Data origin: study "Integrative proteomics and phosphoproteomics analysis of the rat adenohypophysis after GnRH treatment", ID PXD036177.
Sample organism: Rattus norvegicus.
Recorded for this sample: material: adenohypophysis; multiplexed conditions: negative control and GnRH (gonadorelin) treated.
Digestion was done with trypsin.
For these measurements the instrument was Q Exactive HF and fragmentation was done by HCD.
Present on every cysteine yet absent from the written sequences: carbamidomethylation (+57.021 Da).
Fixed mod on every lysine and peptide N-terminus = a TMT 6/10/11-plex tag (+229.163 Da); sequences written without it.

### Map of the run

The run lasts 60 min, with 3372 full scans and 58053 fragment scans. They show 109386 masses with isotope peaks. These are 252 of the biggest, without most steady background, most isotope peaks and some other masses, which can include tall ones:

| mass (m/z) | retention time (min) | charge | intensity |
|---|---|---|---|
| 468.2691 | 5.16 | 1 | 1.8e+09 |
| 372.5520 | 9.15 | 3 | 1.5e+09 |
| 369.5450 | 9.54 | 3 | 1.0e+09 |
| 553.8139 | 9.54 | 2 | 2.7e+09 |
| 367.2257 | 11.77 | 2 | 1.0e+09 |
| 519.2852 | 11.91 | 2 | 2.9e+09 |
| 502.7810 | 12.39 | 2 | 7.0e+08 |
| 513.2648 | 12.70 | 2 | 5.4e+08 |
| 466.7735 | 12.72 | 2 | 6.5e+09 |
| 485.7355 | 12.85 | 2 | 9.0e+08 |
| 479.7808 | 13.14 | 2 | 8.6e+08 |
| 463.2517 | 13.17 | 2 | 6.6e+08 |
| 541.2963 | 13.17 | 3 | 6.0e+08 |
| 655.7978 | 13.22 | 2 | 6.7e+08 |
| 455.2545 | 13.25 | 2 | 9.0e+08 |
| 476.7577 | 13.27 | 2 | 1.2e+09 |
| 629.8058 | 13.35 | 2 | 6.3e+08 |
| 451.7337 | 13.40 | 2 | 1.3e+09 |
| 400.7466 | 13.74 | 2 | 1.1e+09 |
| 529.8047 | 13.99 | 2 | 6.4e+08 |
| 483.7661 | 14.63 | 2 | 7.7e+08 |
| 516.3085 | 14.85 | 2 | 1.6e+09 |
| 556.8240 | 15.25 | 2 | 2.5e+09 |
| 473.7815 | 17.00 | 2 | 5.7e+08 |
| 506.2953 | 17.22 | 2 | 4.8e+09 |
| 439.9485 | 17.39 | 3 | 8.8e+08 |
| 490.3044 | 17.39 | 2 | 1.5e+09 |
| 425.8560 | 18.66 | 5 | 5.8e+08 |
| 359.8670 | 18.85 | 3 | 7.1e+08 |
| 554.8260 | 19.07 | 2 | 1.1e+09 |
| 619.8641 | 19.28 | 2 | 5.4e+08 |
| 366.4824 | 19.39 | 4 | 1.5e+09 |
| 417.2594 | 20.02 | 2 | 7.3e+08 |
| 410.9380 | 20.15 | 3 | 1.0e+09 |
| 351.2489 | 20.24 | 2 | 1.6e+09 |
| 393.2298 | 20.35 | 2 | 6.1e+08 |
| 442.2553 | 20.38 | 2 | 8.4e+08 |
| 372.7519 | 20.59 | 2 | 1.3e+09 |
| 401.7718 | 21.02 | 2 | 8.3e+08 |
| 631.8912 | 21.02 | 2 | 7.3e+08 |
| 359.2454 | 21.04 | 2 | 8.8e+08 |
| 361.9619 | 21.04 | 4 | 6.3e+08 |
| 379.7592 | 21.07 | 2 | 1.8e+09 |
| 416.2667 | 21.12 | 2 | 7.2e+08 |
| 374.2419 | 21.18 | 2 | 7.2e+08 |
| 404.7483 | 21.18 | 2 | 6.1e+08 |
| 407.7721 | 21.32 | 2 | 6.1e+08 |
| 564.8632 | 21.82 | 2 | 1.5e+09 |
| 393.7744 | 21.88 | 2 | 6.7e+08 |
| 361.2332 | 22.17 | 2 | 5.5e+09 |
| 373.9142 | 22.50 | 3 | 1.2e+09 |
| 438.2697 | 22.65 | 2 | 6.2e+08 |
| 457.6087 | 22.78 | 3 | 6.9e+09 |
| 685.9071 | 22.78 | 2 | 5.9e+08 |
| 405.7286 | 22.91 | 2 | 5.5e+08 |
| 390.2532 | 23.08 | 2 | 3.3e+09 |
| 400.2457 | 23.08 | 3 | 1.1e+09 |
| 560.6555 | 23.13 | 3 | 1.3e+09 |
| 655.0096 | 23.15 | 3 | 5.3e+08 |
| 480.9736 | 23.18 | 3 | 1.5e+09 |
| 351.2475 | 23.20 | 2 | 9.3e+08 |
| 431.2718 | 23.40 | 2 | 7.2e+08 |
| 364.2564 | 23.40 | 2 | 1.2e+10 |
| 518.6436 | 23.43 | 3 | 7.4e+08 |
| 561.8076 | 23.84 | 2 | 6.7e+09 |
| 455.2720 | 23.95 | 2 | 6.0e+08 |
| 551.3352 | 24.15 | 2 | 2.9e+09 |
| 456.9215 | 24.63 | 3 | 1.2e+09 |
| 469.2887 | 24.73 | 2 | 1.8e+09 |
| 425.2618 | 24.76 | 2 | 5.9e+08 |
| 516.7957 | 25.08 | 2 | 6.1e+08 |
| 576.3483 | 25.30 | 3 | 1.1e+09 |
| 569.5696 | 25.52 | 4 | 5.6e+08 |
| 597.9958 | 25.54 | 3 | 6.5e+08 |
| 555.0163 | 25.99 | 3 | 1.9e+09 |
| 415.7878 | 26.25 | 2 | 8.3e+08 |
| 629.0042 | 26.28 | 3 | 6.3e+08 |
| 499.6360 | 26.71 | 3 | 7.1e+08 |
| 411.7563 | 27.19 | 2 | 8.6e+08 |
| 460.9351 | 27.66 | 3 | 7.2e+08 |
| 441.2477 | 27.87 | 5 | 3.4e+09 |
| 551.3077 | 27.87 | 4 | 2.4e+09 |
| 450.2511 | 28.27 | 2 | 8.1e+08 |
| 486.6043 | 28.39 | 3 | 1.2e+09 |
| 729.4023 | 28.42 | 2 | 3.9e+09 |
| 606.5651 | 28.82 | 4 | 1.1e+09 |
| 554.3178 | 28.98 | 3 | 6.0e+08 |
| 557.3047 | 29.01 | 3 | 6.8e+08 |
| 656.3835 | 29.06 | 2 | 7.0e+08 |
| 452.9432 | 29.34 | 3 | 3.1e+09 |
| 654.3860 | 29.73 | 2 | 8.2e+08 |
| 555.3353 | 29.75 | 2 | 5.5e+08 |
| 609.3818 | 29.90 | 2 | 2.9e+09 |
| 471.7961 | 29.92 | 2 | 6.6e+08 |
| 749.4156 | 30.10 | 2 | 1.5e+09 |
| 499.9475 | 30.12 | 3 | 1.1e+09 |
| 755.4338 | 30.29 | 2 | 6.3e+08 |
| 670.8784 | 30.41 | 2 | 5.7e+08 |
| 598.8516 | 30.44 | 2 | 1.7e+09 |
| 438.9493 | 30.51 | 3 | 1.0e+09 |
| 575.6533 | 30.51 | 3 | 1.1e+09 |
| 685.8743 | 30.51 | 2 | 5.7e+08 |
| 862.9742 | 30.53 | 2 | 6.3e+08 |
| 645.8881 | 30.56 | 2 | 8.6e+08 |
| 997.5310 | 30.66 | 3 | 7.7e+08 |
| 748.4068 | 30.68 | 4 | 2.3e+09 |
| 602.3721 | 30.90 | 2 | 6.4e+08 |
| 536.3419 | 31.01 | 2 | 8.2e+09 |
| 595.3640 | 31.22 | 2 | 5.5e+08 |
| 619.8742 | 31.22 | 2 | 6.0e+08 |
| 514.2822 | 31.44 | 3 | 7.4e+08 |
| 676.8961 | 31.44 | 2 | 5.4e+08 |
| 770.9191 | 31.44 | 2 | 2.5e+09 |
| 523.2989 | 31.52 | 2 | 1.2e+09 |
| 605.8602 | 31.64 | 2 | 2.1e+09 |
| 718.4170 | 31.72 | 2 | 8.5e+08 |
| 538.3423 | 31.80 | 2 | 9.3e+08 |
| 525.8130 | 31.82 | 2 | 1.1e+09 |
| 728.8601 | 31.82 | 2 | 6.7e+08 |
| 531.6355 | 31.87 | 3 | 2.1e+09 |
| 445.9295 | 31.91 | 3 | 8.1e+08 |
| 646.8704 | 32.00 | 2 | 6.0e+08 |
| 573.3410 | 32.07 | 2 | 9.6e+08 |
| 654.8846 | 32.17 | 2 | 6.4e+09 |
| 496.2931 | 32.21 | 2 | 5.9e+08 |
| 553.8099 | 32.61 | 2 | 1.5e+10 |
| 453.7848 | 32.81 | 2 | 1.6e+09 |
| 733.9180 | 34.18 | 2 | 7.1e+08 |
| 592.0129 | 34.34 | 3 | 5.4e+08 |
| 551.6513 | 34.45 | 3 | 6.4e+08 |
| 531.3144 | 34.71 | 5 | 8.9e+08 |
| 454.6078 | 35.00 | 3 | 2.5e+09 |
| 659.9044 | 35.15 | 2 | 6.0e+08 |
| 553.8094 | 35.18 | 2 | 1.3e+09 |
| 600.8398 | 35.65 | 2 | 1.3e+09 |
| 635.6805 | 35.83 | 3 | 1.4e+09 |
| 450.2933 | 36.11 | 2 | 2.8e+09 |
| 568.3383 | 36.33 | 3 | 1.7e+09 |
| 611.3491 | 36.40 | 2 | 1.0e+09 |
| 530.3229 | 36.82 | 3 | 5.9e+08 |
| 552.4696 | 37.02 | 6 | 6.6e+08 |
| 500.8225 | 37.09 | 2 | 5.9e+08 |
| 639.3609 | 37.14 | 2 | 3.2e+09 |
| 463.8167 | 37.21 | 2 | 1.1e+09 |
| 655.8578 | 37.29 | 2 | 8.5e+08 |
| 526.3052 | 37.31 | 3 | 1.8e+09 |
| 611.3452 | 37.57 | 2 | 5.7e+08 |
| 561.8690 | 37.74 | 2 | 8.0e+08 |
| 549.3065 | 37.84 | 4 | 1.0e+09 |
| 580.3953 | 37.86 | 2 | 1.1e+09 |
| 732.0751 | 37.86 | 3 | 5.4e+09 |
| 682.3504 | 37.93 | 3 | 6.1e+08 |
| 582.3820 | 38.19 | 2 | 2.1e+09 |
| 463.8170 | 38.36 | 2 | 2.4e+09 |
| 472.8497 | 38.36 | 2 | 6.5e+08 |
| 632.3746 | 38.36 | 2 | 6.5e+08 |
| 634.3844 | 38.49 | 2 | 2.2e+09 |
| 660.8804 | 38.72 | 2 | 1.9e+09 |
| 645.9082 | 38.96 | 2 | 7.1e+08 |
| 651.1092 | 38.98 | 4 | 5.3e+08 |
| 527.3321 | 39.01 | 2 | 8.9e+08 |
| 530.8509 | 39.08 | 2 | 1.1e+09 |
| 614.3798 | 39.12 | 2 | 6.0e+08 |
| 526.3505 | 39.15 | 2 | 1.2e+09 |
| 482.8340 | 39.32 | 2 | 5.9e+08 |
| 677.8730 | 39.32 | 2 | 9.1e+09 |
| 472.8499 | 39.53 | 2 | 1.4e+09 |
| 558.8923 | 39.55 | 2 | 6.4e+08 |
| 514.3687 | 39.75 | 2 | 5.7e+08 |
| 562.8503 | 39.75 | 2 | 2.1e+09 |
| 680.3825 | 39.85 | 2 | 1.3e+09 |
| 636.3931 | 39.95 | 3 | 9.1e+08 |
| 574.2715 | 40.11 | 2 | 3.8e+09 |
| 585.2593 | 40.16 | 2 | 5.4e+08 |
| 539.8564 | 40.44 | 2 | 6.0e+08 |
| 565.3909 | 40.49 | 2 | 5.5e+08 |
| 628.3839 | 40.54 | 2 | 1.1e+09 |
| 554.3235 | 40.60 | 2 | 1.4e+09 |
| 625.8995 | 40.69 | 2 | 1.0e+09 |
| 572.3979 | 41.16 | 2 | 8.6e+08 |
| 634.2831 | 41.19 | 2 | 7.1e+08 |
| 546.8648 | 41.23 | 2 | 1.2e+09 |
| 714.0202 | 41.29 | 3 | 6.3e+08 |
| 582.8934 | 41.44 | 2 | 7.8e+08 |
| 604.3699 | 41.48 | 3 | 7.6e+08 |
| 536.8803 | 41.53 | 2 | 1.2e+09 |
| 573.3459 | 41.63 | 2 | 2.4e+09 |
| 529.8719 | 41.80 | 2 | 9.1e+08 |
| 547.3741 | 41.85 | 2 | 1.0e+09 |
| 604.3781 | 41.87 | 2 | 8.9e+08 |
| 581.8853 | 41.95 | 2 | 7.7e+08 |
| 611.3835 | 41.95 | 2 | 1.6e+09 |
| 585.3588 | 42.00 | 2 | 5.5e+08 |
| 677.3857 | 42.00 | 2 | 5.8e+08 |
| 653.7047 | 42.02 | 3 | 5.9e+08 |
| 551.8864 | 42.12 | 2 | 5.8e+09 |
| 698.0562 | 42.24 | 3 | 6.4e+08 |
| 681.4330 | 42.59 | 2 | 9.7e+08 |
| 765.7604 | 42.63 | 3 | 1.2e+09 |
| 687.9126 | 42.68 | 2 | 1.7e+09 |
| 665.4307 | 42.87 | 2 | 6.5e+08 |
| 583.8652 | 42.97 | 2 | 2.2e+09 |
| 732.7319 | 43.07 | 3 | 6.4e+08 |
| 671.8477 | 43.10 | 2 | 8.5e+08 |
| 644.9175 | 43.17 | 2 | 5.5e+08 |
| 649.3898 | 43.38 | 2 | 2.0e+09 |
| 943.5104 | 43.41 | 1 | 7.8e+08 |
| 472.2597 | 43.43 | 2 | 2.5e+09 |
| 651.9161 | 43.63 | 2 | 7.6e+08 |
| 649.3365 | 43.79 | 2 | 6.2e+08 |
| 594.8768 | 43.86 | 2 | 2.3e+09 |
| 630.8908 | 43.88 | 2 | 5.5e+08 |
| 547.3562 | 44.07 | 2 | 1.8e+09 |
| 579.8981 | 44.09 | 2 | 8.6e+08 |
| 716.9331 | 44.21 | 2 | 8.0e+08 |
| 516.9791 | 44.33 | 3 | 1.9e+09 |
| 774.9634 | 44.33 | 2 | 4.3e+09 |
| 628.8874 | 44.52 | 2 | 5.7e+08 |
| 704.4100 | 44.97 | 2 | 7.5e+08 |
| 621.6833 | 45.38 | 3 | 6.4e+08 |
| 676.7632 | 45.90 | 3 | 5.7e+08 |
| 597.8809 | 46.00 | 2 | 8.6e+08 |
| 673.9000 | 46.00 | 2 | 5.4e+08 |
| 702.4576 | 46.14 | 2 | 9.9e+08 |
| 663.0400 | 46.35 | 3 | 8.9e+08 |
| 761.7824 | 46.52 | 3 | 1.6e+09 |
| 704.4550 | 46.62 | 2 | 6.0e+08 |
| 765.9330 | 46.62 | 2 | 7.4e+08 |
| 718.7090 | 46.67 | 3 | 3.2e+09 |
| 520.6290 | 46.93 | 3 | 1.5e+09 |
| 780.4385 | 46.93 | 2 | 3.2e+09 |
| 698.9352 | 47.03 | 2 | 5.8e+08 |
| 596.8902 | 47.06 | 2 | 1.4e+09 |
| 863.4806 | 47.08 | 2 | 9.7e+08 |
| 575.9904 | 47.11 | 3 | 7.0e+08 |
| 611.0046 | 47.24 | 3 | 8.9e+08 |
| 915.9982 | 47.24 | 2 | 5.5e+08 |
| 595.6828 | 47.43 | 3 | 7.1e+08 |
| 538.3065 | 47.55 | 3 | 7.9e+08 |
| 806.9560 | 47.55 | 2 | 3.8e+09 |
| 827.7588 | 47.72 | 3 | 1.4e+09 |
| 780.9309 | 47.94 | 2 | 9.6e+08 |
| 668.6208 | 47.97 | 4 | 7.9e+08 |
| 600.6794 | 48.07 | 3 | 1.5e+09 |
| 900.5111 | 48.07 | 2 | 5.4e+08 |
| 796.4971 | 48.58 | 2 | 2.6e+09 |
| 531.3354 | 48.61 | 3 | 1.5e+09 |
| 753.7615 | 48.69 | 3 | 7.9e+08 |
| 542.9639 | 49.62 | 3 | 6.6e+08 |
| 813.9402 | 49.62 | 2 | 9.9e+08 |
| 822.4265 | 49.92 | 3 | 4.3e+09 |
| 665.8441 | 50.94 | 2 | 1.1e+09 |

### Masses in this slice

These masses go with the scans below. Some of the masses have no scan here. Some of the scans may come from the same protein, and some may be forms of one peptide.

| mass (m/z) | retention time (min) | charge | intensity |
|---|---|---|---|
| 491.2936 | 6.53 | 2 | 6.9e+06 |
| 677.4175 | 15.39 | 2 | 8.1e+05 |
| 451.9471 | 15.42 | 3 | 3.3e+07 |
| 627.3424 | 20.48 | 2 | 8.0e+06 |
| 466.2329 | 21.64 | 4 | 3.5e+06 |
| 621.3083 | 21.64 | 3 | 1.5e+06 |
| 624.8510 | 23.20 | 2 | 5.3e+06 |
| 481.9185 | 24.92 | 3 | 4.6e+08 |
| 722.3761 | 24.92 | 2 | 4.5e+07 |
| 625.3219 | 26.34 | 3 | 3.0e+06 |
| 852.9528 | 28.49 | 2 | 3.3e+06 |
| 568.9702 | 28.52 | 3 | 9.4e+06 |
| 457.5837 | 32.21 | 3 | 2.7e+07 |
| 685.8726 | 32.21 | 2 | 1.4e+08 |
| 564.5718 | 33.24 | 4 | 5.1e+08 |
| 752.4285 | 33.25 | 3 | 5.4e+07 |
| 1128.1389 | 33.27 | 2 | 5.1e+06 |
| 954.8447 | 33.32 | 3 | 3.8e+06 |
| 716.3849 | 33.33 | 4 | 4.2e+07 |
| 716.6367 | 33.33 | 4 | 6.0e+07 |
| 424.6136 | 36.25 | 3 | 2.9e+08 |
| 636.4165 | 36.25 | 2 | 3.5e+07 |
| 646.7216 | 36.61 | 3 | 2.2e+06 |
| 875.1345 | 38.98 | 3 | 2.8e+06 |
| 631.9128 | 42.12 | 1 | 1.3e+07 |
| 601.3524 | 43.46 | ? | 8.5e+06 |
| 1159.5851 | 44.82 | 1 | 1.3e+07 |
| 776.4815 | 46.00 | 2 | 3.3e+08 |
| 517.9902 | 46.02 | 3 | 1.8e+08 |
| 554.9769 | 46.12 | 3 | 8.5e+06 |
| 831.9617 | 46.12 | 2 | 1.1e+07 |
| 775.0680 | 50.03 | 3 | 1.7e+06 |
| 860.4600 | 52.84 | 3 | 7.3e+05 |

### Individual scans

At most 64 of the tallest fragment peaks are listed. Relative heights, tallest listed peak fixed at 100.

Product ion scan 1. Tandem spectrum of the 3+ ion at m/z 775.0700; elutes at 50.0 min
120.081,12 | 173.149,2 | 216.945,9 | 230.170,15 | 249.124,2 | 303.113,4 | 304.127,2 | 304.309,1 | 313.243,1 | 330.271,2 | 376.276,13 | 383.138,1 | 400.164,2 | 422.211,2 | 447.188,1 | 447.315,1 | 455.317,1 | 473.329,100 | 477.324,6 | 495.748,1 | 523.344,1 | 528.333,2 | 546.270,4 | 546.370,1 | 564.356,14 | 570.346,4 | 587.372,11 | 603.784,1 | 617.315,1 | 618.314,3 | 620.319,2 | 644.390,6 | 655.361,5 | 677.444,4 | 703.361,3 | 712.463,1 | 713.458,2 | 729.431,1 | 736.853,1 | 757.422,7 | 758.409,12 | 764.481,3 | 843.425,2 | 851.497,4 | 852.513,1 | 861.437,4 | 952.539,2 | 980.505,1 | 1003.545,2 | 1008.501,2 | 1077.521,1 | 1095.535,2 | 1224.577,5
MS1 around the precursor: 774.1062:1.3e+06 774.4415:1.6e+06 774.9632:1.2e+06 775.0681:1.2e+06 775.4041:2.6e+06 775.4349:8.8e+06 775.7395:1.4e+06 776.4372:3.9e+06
Peak assignments:
230.170 tag ion
564.356 y(3)
376.276 y(1)
120.081 F immonium
477.324 y(2)
1224.577 b(9)
861.437 b(6)
851.497 y(6)
677.444 y(4)
764.481 y(5)
703.361 b(4)
843.425 b(6)-18
1095.535 b(8)
1008.501 b(7)
952.539 y(7)
1077.521 b(8)-18
980.505 a(7)
ID: ETGWASFSEFTSSLSTK [0.99]
Protein: Protein phosphatase 6, regulatory subunit 3 (Ppp6r3, A0ABK0LZ23)

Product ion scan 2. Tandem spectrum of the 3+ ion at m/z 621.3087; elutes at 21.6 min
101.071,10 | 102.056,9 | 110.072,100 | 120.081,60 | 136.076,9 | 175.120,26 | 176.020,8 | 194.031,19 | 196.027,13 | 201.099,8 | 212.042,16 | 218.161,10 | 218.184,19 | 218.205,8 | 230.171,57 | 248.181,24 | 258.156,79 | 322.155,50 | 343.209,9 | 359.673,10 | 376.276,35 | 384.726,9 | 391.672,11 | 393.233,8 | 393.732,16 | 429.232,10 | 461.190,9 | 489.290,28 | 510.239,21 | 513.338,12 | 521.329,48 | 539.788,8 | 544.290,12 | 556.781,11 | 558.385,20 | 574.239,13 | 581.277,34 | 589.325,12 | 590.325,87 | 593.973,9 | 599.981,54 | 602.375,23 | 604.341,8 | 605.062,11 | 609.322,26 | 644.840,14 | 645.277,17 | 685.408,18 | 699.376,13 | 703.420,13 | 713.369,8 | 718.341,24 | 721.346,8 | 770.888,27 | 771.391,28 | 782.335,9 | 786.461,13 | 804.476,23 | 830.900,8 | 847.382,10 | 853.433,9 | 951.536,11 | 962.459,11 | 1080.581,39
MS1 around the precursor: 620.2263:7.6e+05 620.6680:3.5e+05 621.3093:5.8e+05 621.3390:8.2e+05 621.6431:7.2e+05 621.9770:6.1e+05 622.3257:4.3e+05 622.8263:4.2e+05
Peak assignments:
110.072 H immonium
258.156 y(2)-64
120.081 F immonium
230.171 tag ion
322.155 y(2)
1080.581 b(8)
581.277 y(5)-64
771.391 b(12)^2 isotope
489.290 b(3)
770.888 b(12)^2
175.120 y(1)
609.322 b(9)^2
718.341 y(6)-64
804.476 b(6)
602.375 b(4)
510.239 y(4)-64
685.408 b(5)-18
645.277 y(5)
644.840 b(10)^2
574.239 y(4)
703.420 b(5)
786.461 b(6)-18
391.672 y(6)^2
951.536 b(7)
359.673 y(6)-64^2
847.382 y(7)-64
782.335 y(6)
461.190 int HAHN[Deamidated]
102.056 E immonium
713.369 b(11)^2
ID: TGTITTFEHAHN[Deamidated]M[Oxidation]R [0.99]
Protein: Elongation factor 2 (Eef2, P05197)

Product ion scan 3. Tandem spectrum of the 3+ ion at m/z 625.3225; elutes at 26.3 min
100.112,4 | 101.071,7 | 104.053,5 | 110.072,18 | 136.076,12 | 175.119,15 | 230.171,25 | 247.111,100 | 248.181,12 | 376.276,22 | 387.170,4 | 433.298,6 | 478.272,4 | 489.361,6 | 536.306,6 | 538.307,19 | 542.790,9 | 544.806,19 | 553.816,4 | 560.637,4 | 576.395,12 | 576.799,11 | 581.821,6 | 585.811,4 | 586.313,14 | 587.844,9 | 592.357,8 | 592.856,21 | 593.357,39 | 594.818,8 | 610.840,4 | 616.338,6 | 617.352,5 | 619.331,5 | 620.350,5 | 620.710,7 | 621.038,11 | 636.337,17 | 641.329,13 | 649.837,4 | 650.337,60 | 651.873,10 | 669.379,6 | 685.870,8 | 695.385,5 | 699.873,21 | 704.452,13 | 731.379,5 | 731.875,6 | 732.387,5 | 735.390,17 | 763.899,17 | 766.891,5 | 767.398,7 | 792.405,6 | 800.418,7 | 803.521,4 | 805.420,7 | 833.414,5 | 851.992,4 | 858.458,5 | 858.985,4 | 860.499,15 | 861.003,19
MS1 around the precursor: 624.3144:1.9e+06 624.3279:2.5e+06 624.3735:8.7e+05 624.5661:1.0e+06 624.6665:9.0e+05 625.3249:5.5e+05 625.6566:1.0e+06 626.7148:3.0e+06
Peak assignments:
247.111 y(2)
650.337 b(9)^2
230.171 tag ion
699.873 b(10)^2
110.072 H immonium
735.390 b(11)^2
763.899 b(12)^2
586.313 b(8)^2
641.329 b(9)-18^2
542.790 b(7)^2
805.420 b(13)-18^2
101.071 Q immonium
104.053 M immonium
478.272 b(6)^2
387.170 y(4)-18
ID: RGHVFEESQVAGTPM [0.99]
Protein: Elongation factor 2 (Eef2, P05197)

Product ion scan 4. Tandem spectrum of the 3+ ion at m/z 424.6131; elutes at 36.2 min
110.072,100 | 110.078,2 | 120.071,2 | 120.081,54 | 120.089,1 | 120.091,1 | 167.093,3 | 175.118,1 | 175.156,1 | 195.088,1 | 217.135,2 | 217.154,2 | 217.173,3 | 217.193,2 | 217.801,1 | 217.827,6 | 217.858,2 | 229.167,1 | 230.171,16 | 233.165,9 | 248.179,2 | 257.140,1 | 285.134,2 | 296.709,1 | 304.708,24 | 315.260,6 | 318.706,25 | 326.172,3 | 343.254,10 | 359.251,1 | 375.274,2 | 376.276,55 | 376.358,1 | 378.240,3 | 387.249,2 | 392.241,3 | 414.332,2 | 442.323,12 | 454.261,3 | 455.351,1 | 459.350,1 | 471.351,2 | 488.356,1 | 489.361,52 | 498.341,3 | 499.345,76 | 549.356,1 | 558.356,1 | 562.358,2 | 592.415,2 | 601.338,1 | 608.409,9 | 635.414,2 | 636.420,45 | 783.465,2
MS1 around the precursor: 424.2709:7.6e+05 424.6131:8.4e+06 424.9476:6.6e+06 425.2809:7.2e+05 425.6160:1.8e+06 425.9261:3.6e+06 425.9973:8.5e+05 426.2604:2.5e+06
Peak assignments:
110.072 H immonium
499.345 b(3)
376.276 y(1)
120.081 F immonium
489.361 y(2)
636.420 p^2
318.706 b(4)^2
230.171 tag ion
442.323 b(2)
343.254 b(1)
315.260 a(1)
167.093 int GH-28
392.241 b(5)^2
783.465 b(5)
285.134 int HF
387.249 y(4)^2
471.351 a(3)
414.332 a(2)
195.088 int GH
257.140 int HF-28
359.251 y(1)-17
ID: LVGHFIK [0.99]
Protein: Uridine phosphorylase (Upp1, Q499V1)

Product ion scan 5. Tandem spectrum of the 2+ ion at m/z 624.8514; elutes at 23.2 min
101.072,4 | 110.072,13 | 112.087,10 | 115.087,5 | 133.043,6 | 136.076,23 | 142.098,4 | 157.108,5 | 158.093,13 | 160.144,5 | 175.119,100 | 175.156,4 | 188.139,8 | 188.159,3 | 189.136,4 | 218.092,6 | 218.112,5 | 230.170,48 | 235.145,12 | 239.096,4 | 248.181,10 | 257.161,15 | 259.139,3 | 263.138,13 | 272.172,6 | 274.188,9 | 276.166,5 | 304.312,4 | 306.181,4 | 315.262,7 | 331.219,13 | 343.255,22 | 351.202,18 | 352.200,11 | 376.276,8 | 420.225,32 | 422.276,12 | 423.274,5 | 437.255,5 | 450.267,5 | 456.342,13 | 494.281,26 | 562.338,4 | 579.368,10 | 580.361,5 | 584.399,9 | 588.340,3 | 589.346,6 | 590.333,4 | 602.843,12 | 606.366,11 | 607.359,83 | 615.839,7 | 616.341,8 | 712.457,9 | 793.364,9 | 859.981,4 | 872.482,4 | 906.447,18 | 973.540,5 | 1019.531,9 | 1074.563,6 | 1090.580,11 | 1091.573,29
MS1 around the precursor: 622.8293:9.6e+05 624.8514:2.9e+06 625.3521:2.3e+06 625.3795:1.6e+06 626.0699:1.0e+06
Peak assignments:
175.119 y(1)
230.170 tag ion
343.255 b(1)
906.447 y(7)
456.342 b(2)
158.093 y(1)-17
112.087 R-17 immonium
584.399 b(3)
712.457 b(4)
793.364 y(6)
616.341 p-17^2
315.262 a(1)
133.043 C(cam) immonium
973.540 b(6)
276.166 y(2)
157.108 y(1)-18
872.482 b(5)
101.072 Q immonium
259.139 y(2)-17
ID: LLQQCTTR [0.99]
Protein: B-TFIID TATA-box binding protein associated factor 1 (Btaf1, F1LW16)

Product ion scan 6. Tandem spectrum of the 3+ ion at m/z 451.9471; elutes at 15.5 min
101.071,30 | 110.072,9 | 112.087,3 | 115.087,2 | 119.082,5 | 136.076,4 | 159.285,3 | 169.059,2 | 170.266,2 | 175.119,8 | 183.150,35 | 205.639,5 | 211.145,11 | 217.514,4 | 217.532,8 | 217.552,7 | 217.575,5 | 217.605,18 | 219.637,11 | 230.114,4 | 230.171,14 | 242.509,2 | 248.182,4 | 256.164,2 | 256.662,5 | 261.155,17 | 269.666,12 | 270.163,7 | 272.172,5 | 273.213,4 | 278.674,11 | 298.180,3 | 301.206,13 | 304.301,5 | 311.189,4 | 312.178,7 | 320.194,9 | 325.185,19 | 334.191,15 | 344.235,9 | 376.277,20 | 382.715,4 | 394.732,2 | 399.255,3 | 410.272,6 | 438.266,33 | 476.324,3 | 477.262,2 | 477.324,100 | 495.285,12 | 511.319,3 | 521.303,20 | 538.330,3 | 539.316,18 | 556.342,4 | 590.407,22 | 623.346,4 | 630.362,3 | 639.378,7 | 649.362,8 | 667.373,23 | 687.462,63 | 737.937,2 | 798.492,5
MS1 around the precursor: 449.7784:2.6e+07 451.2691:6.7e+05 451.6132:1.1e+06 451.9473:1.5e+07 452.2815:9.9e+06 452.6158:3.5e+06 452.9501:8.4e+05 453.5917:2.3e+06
Peak assignments:
477.324 y(2)
687.462 y(4)
183.150 int PI-28
438.266 b(2)
101.071 Q immonium
667.373 b(4)
590.407 y(3)
376.277 y(1)
521.303 b(3)-18
325.185 b(4)-18^2
539.316 b(3)
261.155 b(3)-18^2
334.191 b(4)^2
230.171 tag ion
301.206 b(1)
219.637 b(2)^2
211.145 int PI
110.072 H immonium
344.235 y(4)^2
649.362 b(4)-18
270.163 b(3)^2
639.378 a(4)
410.272 a(2)
798.492 y(5)-17
230.114 int TQ
382.715 b(5)^2
273.213 a(1)
511.319 a(3)
399.255 y(5)-18^2
ID: AHTQPITK [0.99]
Protein: Vesicular membrane protein p24 (Predicted), isoform CRA_a (Nrsn1, A6KLD9)

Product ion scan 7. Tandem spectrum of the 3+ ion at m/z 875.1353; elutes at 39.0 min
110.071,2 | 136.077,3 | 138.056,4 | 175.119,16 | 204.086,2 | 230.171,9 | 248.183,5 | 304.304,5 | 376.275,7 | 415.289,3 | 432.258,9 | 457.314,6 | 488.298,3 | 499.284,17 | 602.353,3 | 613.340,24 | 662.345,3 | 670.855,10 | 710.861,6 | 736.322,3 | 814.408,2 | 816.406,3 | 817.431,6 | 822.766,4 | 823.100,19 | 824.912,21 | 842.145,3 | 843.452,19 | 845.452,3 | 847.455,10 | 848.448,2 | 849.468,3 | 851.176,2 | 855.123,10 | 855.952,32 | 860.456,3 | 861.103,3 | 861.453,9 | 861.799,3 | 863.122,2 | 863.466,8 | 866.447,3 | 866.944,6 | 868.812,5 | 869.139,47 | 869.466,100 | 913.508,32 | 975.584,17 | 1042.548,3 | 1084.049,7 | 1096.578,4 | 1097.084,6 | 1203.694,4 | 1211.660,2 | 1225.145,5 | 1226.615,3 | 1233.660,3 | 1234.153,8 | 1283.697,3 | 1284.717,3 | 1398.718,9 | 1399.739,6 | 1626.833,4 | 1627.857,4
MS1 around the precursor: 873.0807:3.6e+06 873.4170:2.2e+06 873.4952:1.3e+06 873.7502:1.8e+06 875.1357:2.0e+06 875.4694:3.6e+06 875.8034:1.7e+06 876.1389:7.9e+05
Peak assignments:
869.466 p-17^3
869.139 p-18^3
855.952 y(14)^2
913.508 b(6)
824.912 b(13)^2
975.584 y(7)
175.119 y(1)
670.855 y(10)^2
230.171 tag ion
432.258 y(4)
1084.049 y(18)^2
457.314 b(2)
1097.084 b(16)^2 isotope
710.861 b(11)^2
1225.145 b(19)^2
1096.578 b(16)^2
1203.694 y(9)
488.298 y(7)^2
1283.697 b(10)
415.289 int KG
816.406 b(13)-17^2
662.345 y(10)-17^2
602.353 y(9)^2
ID: ARPFPDGLAEDIDKGEVSAR plus a sodium ion in place of a proton (+21.982 Da), site not determined [0.40]
Protein: Elongation factor 2 (Eef2, P05197), if the peptide is right

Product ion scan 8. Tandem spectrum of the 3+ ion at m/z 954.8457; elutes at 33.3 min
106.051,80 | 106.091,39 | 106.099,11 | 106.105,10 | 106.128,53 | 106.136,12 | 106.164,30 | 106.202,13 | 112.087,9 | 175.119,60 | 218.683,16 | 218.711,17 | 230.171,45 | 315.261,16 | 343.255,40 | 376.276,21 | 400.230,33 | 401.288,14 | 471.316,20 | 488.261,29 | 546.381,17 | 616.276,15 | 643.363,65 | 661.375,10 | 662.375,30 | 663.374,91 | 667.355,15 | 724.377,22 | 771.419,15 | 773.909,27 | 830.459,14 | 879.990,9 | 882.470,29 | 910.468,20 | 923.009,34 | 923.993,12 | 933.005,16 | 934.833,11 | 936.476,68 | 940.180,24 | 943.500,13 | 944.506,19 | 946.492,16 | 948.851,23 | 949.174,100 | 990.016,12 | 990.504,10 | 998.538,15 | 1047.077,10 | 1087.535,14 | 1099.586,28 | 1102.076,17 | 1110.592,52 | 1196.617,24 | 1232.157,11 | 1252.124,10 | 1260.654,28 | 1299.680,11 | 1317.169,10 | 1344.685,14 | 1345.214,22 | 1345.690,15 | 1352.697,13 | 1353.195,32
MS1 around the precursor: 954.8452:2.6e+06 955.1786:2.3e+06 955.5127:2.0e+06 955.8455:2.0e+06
Peak assignments:
949.174 p-17^3
643.363 b(4)
175.119 y(1)
1110.592 y(18)^2
230.171 tag ion
343.255 b(1)
400.230 y(3)
488.261 y(7)^2
882.470 y(14)^2
1260.654 y(21)^2
1099.586 b(8)
773.909 b(12)^2
1196.617 y(20)^2
948.851 p-18^3
724.377 b(11)^2
471.316 b(2)
944.506 b(15)^2
1102.076 y(18)-17^2
315.261 a(1)
933.005 y(15)^2
667.355 b(10)^2
998.538 b(7)
771.419 b(5)
1087.535 y(8)-17
1344.685 b(21)^2
830.459 b(13)^2
990.016 y(16)^2
923.993 y(15)-18^2
1232.157 b(19)^2
1299.680 y(10)-17
1252.124 y(21)-17^2
112.087 R-17 immonium
879.990 b(14)^2
ID: LQGDQINTPHNVLVEYQQRPQR [0.99]
Protein: Uridine phosphorylase (Upp1, Q499V1)

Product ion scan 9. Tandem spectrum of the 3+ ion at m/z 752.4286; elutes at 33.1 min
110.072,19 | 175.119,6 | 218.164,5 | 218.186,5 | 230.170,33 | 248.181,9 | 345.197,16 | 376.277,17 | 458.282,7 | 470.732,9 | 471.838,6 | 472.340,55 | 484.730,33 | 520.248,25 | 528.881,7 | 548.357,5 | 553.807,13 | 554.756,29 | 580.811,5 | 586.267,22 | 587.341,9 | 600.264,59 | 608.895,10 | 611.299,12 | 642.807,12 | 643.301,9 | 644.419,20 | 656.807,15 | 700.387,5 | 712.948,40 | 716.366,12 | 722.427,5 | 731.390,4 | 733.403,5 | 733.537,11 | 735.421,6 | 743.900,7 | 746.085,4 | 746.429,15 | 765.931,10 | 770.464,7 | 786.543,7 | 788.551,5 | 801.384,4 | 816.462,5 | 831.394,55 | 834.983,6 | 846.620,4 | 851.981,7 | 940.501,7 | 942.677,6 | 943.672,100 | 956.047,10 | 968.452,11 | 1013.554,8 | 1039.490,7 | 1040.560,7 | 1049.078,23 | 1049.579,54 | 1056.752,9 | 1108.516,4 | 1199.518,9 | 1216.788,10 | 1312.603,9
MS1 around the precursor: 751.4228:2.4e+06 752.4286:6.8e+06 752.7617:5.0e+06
Peak assignments:
943.672 y(4)
600.264 b(8)^2
472.340 y(4)^2
831.394 b(5)
712.948 y(8)^2
484.730 b(6)^2
230.170 tag ion
520.248 b(7)^2
644.419 y(7)^2
110.072 H immonium
376.277 y(1)
345.197 b(1)
746.429 p-18^3
656.807 b(9)^2
716.366 b(4)
968.452 b(6)
733.537 y(2)
956.047 y(12)^2
608.895 y(6)^2
1216.788 y(6)
1056.752 y(5)
1199.518 b(8)
1312.603 b(9)
940.501 b(12)^2
528.881 y(5)^2
1039.490 b(7)
770.464 y(9)^2
458.282 b(2)
834.983 y(10)^2
846.620 y(3)
ID: DLEEDHACIPIKK [0.99]
Protein: Elongation factor 2 (Eef2, P05197)

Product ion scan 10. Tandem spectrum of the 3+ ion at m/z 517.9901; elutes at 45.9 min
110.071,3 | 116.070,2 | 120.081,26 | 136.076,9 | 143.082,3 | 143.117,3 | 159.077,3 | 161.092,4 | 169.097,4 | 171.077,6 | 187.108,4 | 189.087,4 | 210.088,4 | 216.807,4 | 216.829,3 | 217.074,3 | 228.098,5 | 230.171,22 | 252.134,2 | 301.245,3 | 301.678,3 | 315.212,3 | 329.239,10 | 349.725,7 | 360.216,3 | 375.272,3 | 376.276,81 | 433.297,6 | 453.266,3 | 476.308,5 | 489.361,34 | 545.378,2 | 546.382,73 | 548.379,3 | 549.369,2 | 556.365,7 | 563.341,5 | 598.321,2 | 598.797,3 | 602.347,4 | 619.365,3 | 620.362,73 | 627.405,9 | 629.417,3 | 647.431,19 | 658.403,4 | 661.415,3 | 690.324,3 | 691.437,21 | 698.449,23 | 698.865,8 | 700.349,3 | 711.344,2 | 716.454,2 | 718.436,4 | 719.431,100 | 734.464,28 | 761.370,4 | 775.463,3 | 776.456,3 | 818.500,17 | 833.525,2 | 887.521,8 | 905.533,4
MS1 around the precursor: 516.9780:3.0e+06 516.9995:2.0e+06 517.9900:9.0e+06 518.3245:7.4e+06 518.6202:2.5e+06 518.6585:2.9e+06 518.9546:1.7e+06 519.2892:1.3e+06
Peak assignments:
719.431 b(5)
376.276 y(1)
620.362 b(4)
546.382 y(3)
489.361 y(2)
734.464 y(5)
120.081 F immonium
230.171 tag ion
691.437 a(5)
647.431 y(4)
818.500 b(6)
329.239 b(1)
887.521 b(7)-18
171.077 int ST-18
476.308 b(2)
563.341 b(3)
169.097 int VS-18
187.108 int VS
189.087 int ST
161.092 int ST-28
905.533 b(7)
602.347 b(4)-18
301.245 a(1)
159.077 int TG
629.417 y(4)-18
315.212 y(4)-18^2
716.454 y(5)-18
833.525 y(6)
ID: VFSGVVSTGLK [0.99]
Protein: Elongation factor 2 (Eef2, P05197)

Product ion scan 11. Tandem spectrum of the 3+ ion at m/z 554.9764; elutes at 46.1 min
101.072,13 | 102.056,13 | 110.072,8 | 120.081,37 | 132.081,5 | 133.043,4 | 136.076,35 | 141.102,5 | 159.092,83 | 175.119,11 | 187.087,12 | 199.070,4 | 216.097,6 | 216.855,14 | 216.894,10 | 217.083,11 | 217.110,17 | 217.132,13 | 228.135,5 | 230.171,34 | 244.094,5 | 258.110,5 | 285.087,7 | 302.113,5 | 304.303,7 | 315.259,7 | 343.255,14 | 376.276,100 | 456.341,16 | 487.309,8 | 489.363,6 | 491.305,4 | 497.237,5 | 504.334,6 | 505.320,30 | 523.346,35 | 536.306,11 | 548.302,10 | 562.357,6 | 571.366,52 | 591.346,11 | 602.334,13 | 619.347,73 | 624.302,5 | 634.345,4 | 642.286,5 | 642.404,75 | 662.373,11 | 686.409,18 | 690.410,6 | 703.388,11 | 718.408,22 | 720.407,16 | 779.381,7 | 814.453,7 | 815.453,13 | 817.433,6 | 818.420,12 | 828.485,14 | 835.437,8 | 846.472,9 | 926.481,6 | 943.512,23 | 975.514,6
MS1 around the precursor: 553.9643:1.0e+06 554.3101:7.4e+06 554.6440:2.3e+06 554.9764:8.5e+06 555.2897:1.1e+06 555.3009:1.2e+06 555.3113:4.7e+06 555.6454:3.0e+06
Peak assignments:
376.276 y(1)
159.092 W immonium
642.404 b(4)
571.366 b(3)
230.171 tag ion
505.320 y(2)
943.512 b(6)
456.341 b(2)
720.407 y(4)
343.255 b(1)
828.485 b(5)
602.334 y(3)-17
102.056 E immonium
217.083 int DT
703.388 y(4)-17
835.437 y(5)
487.309 y(2)-18
315.259 a(1)
216.097 int TN
817.433 y(5)-18
302.113 int WD
244.094 int NE
199.070 int DT-18
ID: ILDAWDTNEK [0.99]
Protein: Protein phosphatase 6, regulatory subunit 3 (Ppp6r3, A0ABK0LZ23)

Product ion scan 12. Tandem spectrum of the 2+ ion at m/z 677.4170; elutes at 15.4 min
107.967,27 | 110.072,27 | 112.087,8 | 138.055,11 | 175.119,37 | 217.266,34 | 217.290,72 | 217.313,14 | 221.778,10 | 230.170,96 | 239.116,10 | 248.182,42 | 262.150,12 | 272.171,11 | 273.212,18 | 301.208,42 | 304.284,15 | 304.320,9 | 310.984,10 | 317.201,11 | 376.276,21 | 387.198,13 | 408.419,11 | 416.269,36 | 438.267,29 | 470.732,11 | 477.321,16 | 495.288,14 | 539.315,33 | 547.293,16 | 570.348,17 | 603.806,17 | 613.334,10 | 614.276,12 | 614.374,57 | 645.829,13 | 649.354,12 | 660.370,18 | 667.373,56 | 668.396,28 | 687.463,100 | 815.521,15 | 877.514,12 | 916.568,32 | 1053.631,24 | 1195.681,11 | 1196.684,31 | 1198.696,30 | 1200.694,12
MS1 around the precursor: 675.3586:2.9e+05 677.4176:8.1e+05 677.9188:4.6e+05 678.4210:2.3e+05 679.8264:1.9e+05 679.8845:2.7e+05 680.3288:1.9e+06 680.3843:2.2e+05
The same neutral mass as scan 6, at another charge and at about the same time. Shared peaks include that scan's b(1), b(2), b(3), b(4), y(1), y(2) and y(4).
Peak assignments:
687.463 y(4)
230.170 tag ion
667.373 b(4)
301.208 b(1)
539.315 b(3)
916.568 y(6)
438.267 b(2)
110.072 H immonium
1053.631 y(7)
376.276 y(1)
273.212 a(1)
477.321 y(2)
815.521 y(5)
877.514 b(6)
ID: AHTQPITK [0.99]
Protein: Vesicular membrane protein p24 (Predicted), isoform CRA_a (Nrsn1, A6KLD9)

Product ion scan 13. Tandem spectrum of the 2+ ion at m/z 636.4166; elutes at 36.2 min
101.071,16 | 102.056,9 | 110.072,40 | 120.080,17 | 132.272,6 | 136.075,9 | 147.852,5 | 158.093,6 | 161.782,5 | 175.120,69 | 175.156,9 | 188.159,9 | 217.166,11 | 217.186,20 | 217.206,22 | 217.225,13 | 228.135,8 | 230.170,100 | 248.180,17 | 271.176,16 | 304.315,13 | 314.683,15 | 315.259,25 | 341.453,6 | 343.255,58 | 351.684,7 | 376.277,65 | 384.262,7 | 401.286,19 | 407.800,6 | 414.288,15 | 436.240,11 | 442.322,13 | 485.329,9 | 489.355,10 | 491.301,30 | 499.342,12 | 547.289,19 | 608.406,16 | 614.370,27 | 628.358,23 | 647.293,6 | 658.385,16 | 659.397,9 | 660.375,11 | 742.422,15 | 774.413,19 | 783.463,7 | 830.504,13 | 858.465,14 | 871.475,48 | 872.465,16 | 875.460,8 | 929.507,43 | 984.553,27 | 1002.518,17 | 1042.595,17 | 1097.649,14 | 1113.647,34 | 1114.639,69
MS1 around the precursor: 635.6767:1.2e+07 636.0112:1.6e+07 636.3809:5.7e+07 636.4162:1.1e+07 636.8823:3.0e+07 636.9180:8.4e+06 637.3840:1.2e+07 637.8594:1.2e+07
The same neutral mass as scan 4, in a different charge state and at about the same time. The peaks in common include that scan's b(1), b(2), b(3), b(5), y(1) and y(2).
Peak assignments:
230.170 tag ion
376.277 y(1)
343.255 b(1)
110.072 H immonium
315.259 a(1)
120.080 F immonium
442.322 b(2)
830.504 y(5)
499.342 b(3)
489.355 y(2)
783.463 b(5)
ID: LVGHFIK [0.90]
Protein: Uridine phosphorylase (Upp1, Q499V1)
Looks chimeric with: LAAEQELIR (2+), giving y(1) 175.120, y(3) 401.286, b(2) 414.288, b(3) 485.329, b(4) 614.370, y(5) 658.385, b(5) 742.422, y(7) 858.465, b(6) 871.475, y(8) 929.507, b(7) 984.553

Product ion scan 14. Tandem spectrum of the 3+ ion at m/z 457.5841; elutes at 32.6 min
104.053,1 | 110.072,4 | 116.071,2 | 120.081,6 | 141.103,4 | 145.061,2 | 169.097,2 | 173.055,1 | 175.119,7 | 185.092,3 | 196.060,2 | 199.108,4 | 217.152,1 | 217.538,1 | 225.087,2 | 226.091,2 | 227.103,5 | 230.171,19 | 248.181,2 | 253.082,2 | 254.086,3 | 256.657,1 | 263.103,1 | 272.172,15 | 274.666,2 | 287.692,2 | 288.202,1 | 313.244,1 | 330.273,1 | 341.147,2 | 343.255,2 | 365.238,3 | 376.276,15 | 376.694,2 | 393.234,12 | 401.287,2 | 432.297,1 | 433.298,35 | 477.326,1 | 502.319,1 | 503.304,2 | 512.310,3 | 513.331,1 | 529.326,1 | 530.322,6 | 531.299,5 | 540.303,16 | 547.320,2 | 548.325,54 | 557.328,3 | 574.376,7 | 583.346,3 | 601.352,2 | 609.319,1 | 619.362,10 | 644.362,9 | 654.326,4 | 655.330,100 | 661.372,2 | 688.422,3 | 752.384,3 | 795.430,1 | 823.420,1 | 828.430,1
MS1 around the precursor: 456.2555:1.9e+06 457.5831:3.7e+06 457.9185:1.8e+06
Peak assignments:
655.330 b(3)
548.325 y(3)
433.298 y(2)
230.171 tag ion
540.303 b(2)
376.276 y(1)
393.234 b(1)
619.362 y(4)
120.081 F immonium
531.299 y(3)-17
141.103 int PA-28
512.310 a(2)
752.384 b(4)
365.238 a(1)
169.097 int PA
601.352 y(4)-18
341.147 int PAN[Deamidated]G
145.061 int N[Deamidated]G-28
274.666 y(3)^2
173.055 int N[Deamidated]G
217.152 y(2)^2
795.430 a(5)
823.420 b(5)
263.103 int FD
ID: YFDPAN[Deamidated]GK [0.99]
Protein: Elongation factor 2 (Eef2, P05197)

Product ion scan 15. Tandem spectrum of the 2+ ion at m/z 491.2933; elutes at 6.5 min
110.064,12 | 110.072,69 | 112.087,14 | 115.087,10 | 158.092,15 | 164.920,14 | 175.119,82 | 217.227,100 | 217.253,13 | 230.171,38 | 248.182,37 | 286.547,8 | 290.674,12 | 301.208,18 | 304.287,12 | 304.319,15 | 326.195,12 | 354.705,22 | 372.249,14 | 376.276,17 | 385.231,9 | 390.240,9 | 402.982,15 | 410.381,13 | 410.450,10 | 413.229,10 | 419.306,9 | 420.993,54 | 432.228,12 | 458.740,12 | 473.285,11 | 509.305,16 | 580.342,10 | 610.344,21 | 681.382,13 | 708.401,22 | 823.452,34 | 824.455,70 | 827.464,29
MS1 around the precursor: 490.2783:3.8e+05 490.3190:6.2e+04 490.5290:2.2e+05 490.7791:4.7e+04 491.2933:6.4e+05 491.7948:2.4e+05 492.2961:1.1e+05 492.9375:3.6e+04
Peak assignments:
175.119 y(1)
110.072 H immonium
230.171 tag ion
354.705 b(6)^2
708.401 b(6)
610.344 y(6)
301.208 b(1)
509.305 b(3)
158.092 y(1)-17
112.087 R-17 immonium
372.249 b(2)
681.382 y(7)
290.674 b(4)^2
326.195 b(5)^2
473.285 y(5)
580.342 b(4)
ID: AAHAAGVR [0.99]
Protein: Uridine phosphorylase (Upp1, Q499V1)

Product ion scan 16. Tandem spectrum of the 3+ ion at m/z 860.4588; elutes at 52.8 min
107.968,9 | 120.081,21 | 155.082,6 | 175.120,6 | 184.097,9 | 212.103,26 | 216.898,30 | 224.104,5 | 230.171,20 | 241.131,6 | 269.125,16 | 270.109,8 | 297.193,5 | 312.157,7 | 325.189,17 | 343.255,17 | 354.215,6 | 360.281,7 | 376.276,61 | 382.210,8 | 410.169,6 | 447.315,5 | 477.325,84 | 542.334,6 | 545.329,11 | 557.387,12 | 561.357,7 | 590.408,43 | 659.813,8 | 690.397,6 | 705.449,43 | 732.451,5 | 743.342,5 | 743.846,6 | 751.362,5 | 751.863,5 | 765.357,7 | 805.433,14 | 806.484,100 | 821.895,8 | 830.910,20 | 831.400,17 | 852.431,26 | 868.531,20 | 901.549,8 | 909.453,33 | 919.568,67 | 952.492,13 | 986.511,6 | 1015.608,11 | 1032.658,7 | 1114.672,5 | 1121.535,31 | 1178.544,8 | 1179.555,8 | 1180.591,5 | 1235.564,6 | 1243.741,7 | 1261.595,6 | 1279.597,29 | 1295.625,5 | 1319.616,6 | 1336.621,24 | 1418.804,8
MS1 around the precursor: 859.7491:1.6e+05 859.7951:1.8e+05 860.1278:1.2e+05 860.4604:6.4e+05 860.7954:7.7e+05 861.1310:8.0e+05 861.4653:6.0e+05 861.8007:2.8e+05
Peak assignments:
806.484 y(5)
477.325 y(2)
919.568 y(6)
376.276 y(1)
590.408 y(3)
909.453 b(5)
1121.535 b(7)
1279.597 b(9)
212.103 int PN
852.431 b(4)
1336.621 b(10)
120.081 F immonium
230.171 tag ion
325.189 int PNI
343.255 b(1)
269.125 int GPN
545.329 b(2)
1179.555 b(8) isotope
1178.544 b(8)
270.109 int GPD
382.210 int GPNI
901.549 y(6)-18
1032.658 y(7)
1243.741 y(9)
155.082 int GP
1261.595 b(9)-18
ID: IW[Oxidation]CFGPDGTGPNILTDITK [0.90]
Protein: Elongation factor 2 (Eef2, P05197)

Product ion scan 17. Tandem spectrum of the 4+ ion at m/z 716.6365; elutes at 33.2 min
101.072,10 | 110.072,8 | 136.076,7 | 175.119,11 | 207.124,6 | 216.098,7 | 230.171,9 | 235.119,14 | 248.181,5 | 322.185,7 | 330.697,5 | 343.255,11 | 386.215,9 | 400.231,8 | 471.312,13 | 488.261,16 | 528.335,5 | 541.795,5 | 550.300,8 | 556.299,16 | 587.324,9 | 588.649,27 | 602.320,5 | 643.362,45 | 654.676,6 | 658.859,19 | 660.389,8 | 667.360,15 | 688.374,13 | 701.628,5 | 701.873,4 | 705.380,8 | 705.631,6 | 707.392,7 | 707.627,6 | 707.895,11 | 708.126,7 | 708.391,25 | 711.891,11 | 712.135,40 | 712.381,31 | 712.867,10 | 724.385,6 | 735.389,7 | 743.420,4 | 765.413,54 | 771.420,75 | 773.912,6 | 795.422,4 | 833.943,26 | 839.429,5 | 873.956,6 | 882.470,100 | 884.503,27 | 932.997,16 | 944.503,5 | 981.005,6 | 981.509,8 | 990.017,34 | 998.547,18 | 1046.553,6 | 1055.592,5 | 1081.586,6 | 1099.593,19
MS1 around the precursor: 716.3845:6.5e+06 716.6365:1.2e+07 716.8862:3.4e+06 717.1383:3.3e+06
Peak assignments:
882.470 y(14)^2
771.420 b(5)
765.413 y(12)^2
643.362 b(4)
712.135 p-17^4
990.017 y(16)^2
712.381 p-17^4 isotope
588.649 y(14)^3
884.503 b(6)
833.943 y(13)^2
708.391 y(11)^2
1099.593 b(8)
658.859 y(10)^2
998.547 b(7)
488.261 y(7)^2
932.997 y(15)^2
556.299 y(13)^3
667.360 b(10)^2
235.119 int PH
471.312 b(2)
711.891 p-18^4
343.255 b(1)
175.119 y(1)
101.072 Q immonium
230.171 tag ion
400.231 y(3)
981.509 y(16)-18^2 isotope
110.072 H immonium
216.098 int NT
136.076 Y immonium
1081.586 b(8)-18
207.124 int PH-28
873.956 y(14)-17^2
981.005 y(16)-18^2
724.385 b(11)^2
773.912 b(12)^2
1046.553 y(17)^2
528.335 b(3)
944.503 b(15)^2
602.320 y(9)^2
795.422 y(6)-17
ID: LQGDQINTPHNVLVEYQQRPQR via the M+1 peak [0.99]
Protein: Uridine phosphorylase (Upp1, Q499V1)

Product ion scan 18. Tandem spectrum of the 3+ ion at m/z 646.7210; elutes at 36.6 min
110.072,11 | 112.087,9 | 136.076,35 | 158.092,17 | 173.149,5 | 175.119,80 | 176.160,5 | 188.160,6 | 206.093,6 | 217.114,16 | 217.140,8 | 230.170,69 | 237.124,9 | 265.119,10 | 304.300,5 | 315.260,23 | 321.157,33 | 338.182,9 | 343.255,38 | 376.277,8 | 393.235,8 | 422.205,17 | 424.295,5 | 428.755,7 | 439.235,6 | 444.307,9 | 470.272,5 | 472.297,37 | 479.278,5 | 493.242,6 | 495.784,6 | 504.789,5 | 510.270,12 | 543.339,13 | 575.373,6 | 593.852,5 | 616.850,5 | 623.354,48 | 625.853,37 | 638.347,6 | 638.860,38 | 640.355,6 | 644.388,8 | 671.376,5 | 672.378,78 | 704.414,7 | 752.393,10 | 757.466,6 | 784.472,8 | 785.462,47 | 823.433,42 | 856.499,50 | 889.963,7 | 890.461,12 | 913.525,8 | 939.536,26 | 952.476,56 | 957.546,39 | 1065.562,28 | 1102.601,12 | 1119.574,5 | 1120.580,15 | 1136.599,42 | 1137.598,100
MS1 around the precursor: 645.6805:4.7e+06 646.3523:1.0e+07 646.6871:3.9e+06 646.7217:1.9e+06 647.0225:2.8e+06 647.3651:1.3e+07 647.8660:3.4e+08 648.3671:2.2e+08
Peak assignments:
230.170 tag ion
343.255 b(1)
315.260 a(1)
110.072 H immonium
784.472 b(6)
376.277 y(1)
704.414 y(4)
495.784 b(8)-18^2
575.373 y(3)
504.789 b(8)^2
ID: LSPTVGHSLIEAQK [0.65]
Protein: Histone deacetylase 4 (Hdac4, Q99P99), if the peptide is right

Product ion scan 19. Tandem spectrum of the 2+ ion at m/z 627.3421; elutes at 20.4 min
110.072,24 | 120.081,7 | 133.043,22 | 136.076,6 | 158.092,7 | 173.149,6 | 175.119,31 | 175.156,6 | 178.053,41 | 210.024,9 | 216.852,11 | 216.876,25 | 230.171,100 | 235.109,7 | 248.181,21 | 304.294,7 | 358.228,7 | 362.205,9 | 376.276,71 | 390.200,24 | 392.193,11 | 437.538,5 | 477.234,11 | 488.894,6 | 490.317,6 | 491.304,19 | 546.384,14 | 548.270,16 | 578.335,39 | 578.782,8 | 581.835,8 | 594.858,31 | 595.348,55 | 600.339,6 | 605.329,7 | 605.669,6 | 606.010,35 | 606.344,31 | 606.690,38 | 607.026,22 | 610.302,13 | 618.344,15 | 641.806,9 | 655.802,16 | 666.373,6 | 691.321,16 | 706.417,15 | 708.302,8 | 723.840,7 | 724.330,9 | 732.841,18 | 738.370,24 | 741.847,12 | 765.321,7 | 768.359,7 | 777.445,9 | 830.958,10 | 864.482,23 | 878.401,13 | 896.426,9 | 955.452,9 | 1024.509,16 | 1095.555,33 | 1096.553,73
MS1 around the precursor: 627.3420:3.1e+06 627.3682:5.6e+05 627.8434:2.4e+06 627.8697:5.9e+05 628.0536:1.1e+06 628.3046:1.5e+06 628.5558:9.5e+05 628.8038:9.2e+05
Peak assignments:
230.171 tag ion
376.276 y(1)
390.200 b(1)
864.482 y(6)
133.043 C(cam) immonium
548.270 b(3)
706.417 y(4)
618.344 p-18^2
546.384 y(3)
878.401 b(6)
477.234 b(2)
362.205 a(1)
777.445 y(5)
708.302 b(4)
765.321 b(5)
ID: CSACGLK [0.99]
Protein: Uridine phosphorylase (Upp1, Q499V1)

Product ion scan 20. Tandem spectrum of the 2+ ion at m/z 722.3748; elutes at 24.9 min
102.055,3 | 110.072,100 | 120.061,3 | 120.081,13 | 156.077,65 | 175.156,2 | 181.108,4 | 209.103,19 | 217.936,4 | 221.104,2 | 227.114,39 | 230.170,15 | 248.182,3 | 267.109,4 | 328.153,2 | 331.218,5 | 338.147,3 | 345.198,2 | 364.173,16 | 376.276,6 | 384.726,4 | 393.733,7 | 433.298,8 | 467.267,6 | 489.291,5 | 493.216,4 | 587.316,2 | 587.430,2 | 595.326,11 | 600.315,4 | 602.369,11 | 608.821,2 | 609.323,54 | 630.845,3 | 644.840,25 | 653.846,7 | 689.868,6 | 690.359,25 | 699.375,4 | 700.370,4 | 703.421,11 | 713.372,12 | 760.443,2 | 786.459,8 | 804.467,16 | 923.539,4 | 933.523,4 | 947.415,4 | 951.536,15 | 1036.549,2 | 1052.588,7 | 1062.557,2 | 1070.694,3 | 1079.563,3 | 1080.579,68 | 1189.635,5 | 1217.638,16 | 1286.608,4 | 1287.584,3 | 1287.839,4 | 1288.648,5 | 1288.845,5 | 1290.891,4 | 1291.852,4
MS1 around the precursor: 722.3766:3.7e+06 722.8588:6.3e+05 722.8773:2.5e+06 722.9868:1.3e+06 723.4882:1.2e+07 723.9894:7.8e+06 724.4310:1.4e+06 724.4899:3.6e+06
Relative to scan 2, this peptide measures about 418.17 Da lighter. Recurring here: scan 2's b(3), b(4), b(5), b(6), b(7), b(8), b(9)^2 and b(10)^2. Shifted by that mass: scan 2's y(5) to 227.114 (y(2) here), y(6) to 364.173 (y(3) here).
Peak assignments:
110.072 H immonium
1080.579 b(8)
156.077 y(1)
609.323 b(9)^2
227.114 y(2)
644.840 b(10)^2
209.103 y(2)-18
804.467 b(6)
1217.638 b(9)
364.173 y(3)
951.536 b(7)
230.170 tag ion
120.081 F immonium
713.372 p-18^2
602.369 b(4)
703.421 b(5)
786.459 b(6)-18
1052.588 a(8)
489.291 b(3)
331.218 b(1)
933.523 b(7)-18
267.109 int EH
493.216 y(4)
923.539 a(7)
600.315 b(9)-18^2
102.055 E immonium
338.147 int EHA
ID: TGTITTFEHAH [0.99]
Protein: Elongation factor 2 (Eef2, P05197)

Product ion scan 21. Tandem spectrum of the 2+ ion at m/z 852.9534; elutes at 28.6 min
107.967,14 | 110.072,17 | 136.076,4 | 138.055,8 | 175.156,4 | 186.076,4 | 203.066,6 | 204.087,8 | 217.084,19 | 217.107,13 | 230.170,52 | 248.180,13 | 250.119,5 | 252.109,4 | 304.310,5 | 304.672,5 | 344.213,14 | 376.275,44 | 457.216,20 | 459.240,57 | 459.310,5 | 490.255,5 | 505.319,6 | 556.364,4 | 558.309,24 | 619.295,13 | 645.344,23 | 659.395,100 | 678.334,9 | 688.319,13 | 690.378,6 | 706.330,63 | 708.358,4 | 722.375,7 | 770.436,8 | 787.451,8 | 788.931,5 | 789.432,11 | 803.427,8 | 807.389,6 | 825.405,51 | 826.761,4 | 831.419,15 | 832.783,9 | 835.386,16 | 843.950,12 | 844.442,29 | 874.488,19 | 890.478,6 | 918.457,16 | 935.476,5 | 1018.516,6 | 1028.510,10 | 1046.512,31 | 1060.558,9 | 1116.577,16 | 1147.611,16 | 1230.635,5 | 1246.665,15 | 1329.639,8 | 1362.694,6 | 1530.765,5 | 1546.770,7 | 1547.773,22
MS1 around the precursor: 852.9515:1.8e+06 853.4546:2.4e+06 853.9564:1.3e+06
Peak assignments:
659.395 y(4)
459.240 b(2)
230.170 tag ion
376.275 y(1)
1046.512 b(7)
844.442 p-17^2
558.309 b(3)
645.344 b(4)
874.488 y(6)
1147.611 y(8)
918.457 b(6)
831.419 b(5)
1246.665 y(9)
344.213 b(1)
843.950 p-18^2
1028.510 b(7)-18
1060.558 y(7)
1329.639 b(10)
770.436 y(5)-17
787.451 y(5)
803.427 a(5)
1018.516 a(7)
505.319 y(2)
ID: NDVSWSQPGEK [0.99]
Protein: Phosphatidylinositol binding clathrin assembly protein (Picalm, A0A0G2JTT2)

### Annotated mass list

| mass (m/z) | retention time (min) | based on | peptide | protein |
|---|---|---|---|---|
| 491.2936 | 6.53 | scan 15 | AAHAAGVR | Upp1 |
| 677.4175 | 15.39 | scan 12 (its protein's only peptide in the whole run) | AHTQPITK | Nrsn1 (rests on one peptide) |
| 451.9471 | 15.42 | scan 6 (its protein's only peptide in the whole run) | AHTQPITK | Nrsn1 (rests on one peptide) |
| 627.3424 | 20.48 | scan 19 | CSACGLK | Upp1 |
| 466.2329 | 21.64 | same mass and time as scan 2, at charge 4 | TGTITTFEHAHN[Deamidated]M[Oxidation]R | Eef2 |
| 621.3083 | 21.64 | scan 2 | TGTITTFEHAHN[Deamidated]M[Oxidation]R | Eef2 |
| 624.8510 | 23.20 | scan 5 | LLQQCTTR | Btaf1 |
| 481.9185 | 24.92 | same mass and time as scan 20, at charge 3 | TGTITTFEHAH | Eef2 |
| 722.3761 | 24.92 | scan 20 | TGTITTFEHAH | Eef2 |
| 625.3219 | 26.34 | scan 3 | RGHVFEESQVAGTPM | Eef2 |
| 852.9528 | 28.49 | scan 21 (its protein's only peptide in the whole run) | NDVSWSQPGEK | Picalm (rests on one peptide) |
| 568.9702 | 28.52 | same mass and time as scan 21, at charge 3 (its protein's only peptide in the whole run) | NDVSWSQPGEK | Picalm (rests on one peptide) |
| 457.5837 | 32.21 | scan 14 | YFDPAN[Deamidated]GK | Eef2 |
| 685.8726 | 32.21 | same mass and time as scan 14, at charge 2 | YFDPAN[Deamidated]GK | Eef2 |
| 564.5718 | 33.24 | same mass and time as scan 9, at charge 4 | DLEEDHACIPIKK | Eef2 |
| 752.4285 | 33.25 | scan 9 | DLEEDHACIPIKK | Eef2 |
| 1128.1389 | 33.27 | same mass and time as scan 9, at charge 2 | DLEEDHACIPIKK | Eef2 |
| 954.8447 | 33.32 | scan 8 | LQGDQINTPHNVLVEYQQRPQR | Upp1 |
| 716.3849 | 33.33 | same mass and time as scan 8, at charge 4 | LQGDQINTPHNVLVEYQQRPQR | Upp1 |
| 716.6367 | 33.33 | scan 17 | LQGDQINTPHNVLVEYQQRPQR via the M+1 peak | Upp1 |
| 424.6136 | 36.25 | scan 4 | LVGHFIK | Upp1 |
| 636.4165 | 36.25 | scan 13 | LVGHFIK | Upp1 |
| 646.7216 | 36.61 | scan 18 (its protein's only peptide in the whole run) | LSPTVGHSLIEAQK (uncertain) | Hdac4, if the peptide is right (rests on one peptide) |
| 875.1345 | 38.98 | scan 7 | ARPFPDGLAEDIDKGEVSAR + a sodium ion in place of a proton (+21.982 Da) (site open) (only a guess) | Eef2, if the peptide is right |
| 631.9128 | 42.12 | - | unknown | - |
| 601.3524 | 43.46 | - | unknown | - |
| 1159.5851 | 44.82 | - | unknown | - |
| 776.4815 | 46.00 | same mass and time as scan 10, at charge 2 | VFSGVVSTGLK | Eef2 |
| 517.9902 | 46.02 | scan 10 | VFSGVVSTGLK | Eef2 |
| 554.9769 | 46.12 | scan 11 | ILDAWDTNEK | Ppp6r3 |
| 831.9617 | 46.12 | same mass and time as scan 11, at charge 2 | ILDAWDTNEK | Ppp6r3 |
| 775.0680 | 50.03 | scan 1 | ETGWASFSEFTSSLSTK | Ppp6r3 |
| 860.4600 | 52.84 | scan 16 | IW[Oxidation]CFGPDGTGPNILTDITK | Eef2 |

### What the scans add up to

- Scans 1 and 11: 2 peptides of Protein phosphatase 6, regulatory subunit 3 (Ppp6r3, A0ABK0LZ23). These scans cover residues 437-446 and 717-733 of its 879 residues.
- Scans 2, 3, 9, 10, 14, 16 and 20: 7 peptides of Elongation factor 2 (Eef2, P05197). These scans cover residues 265-272, 416-426, 482-495, 560-572, 649-667 and 767-781 of its 858 residues. Scan 7 may belong here too.
- Scans 4, 8, 13, 15, 17 and 19: 4 peptides of Uridine phosphorylase (Upp1, Q499V1). These scans cover residues 240-247, 260-266 and 278-306 of its 312 residues.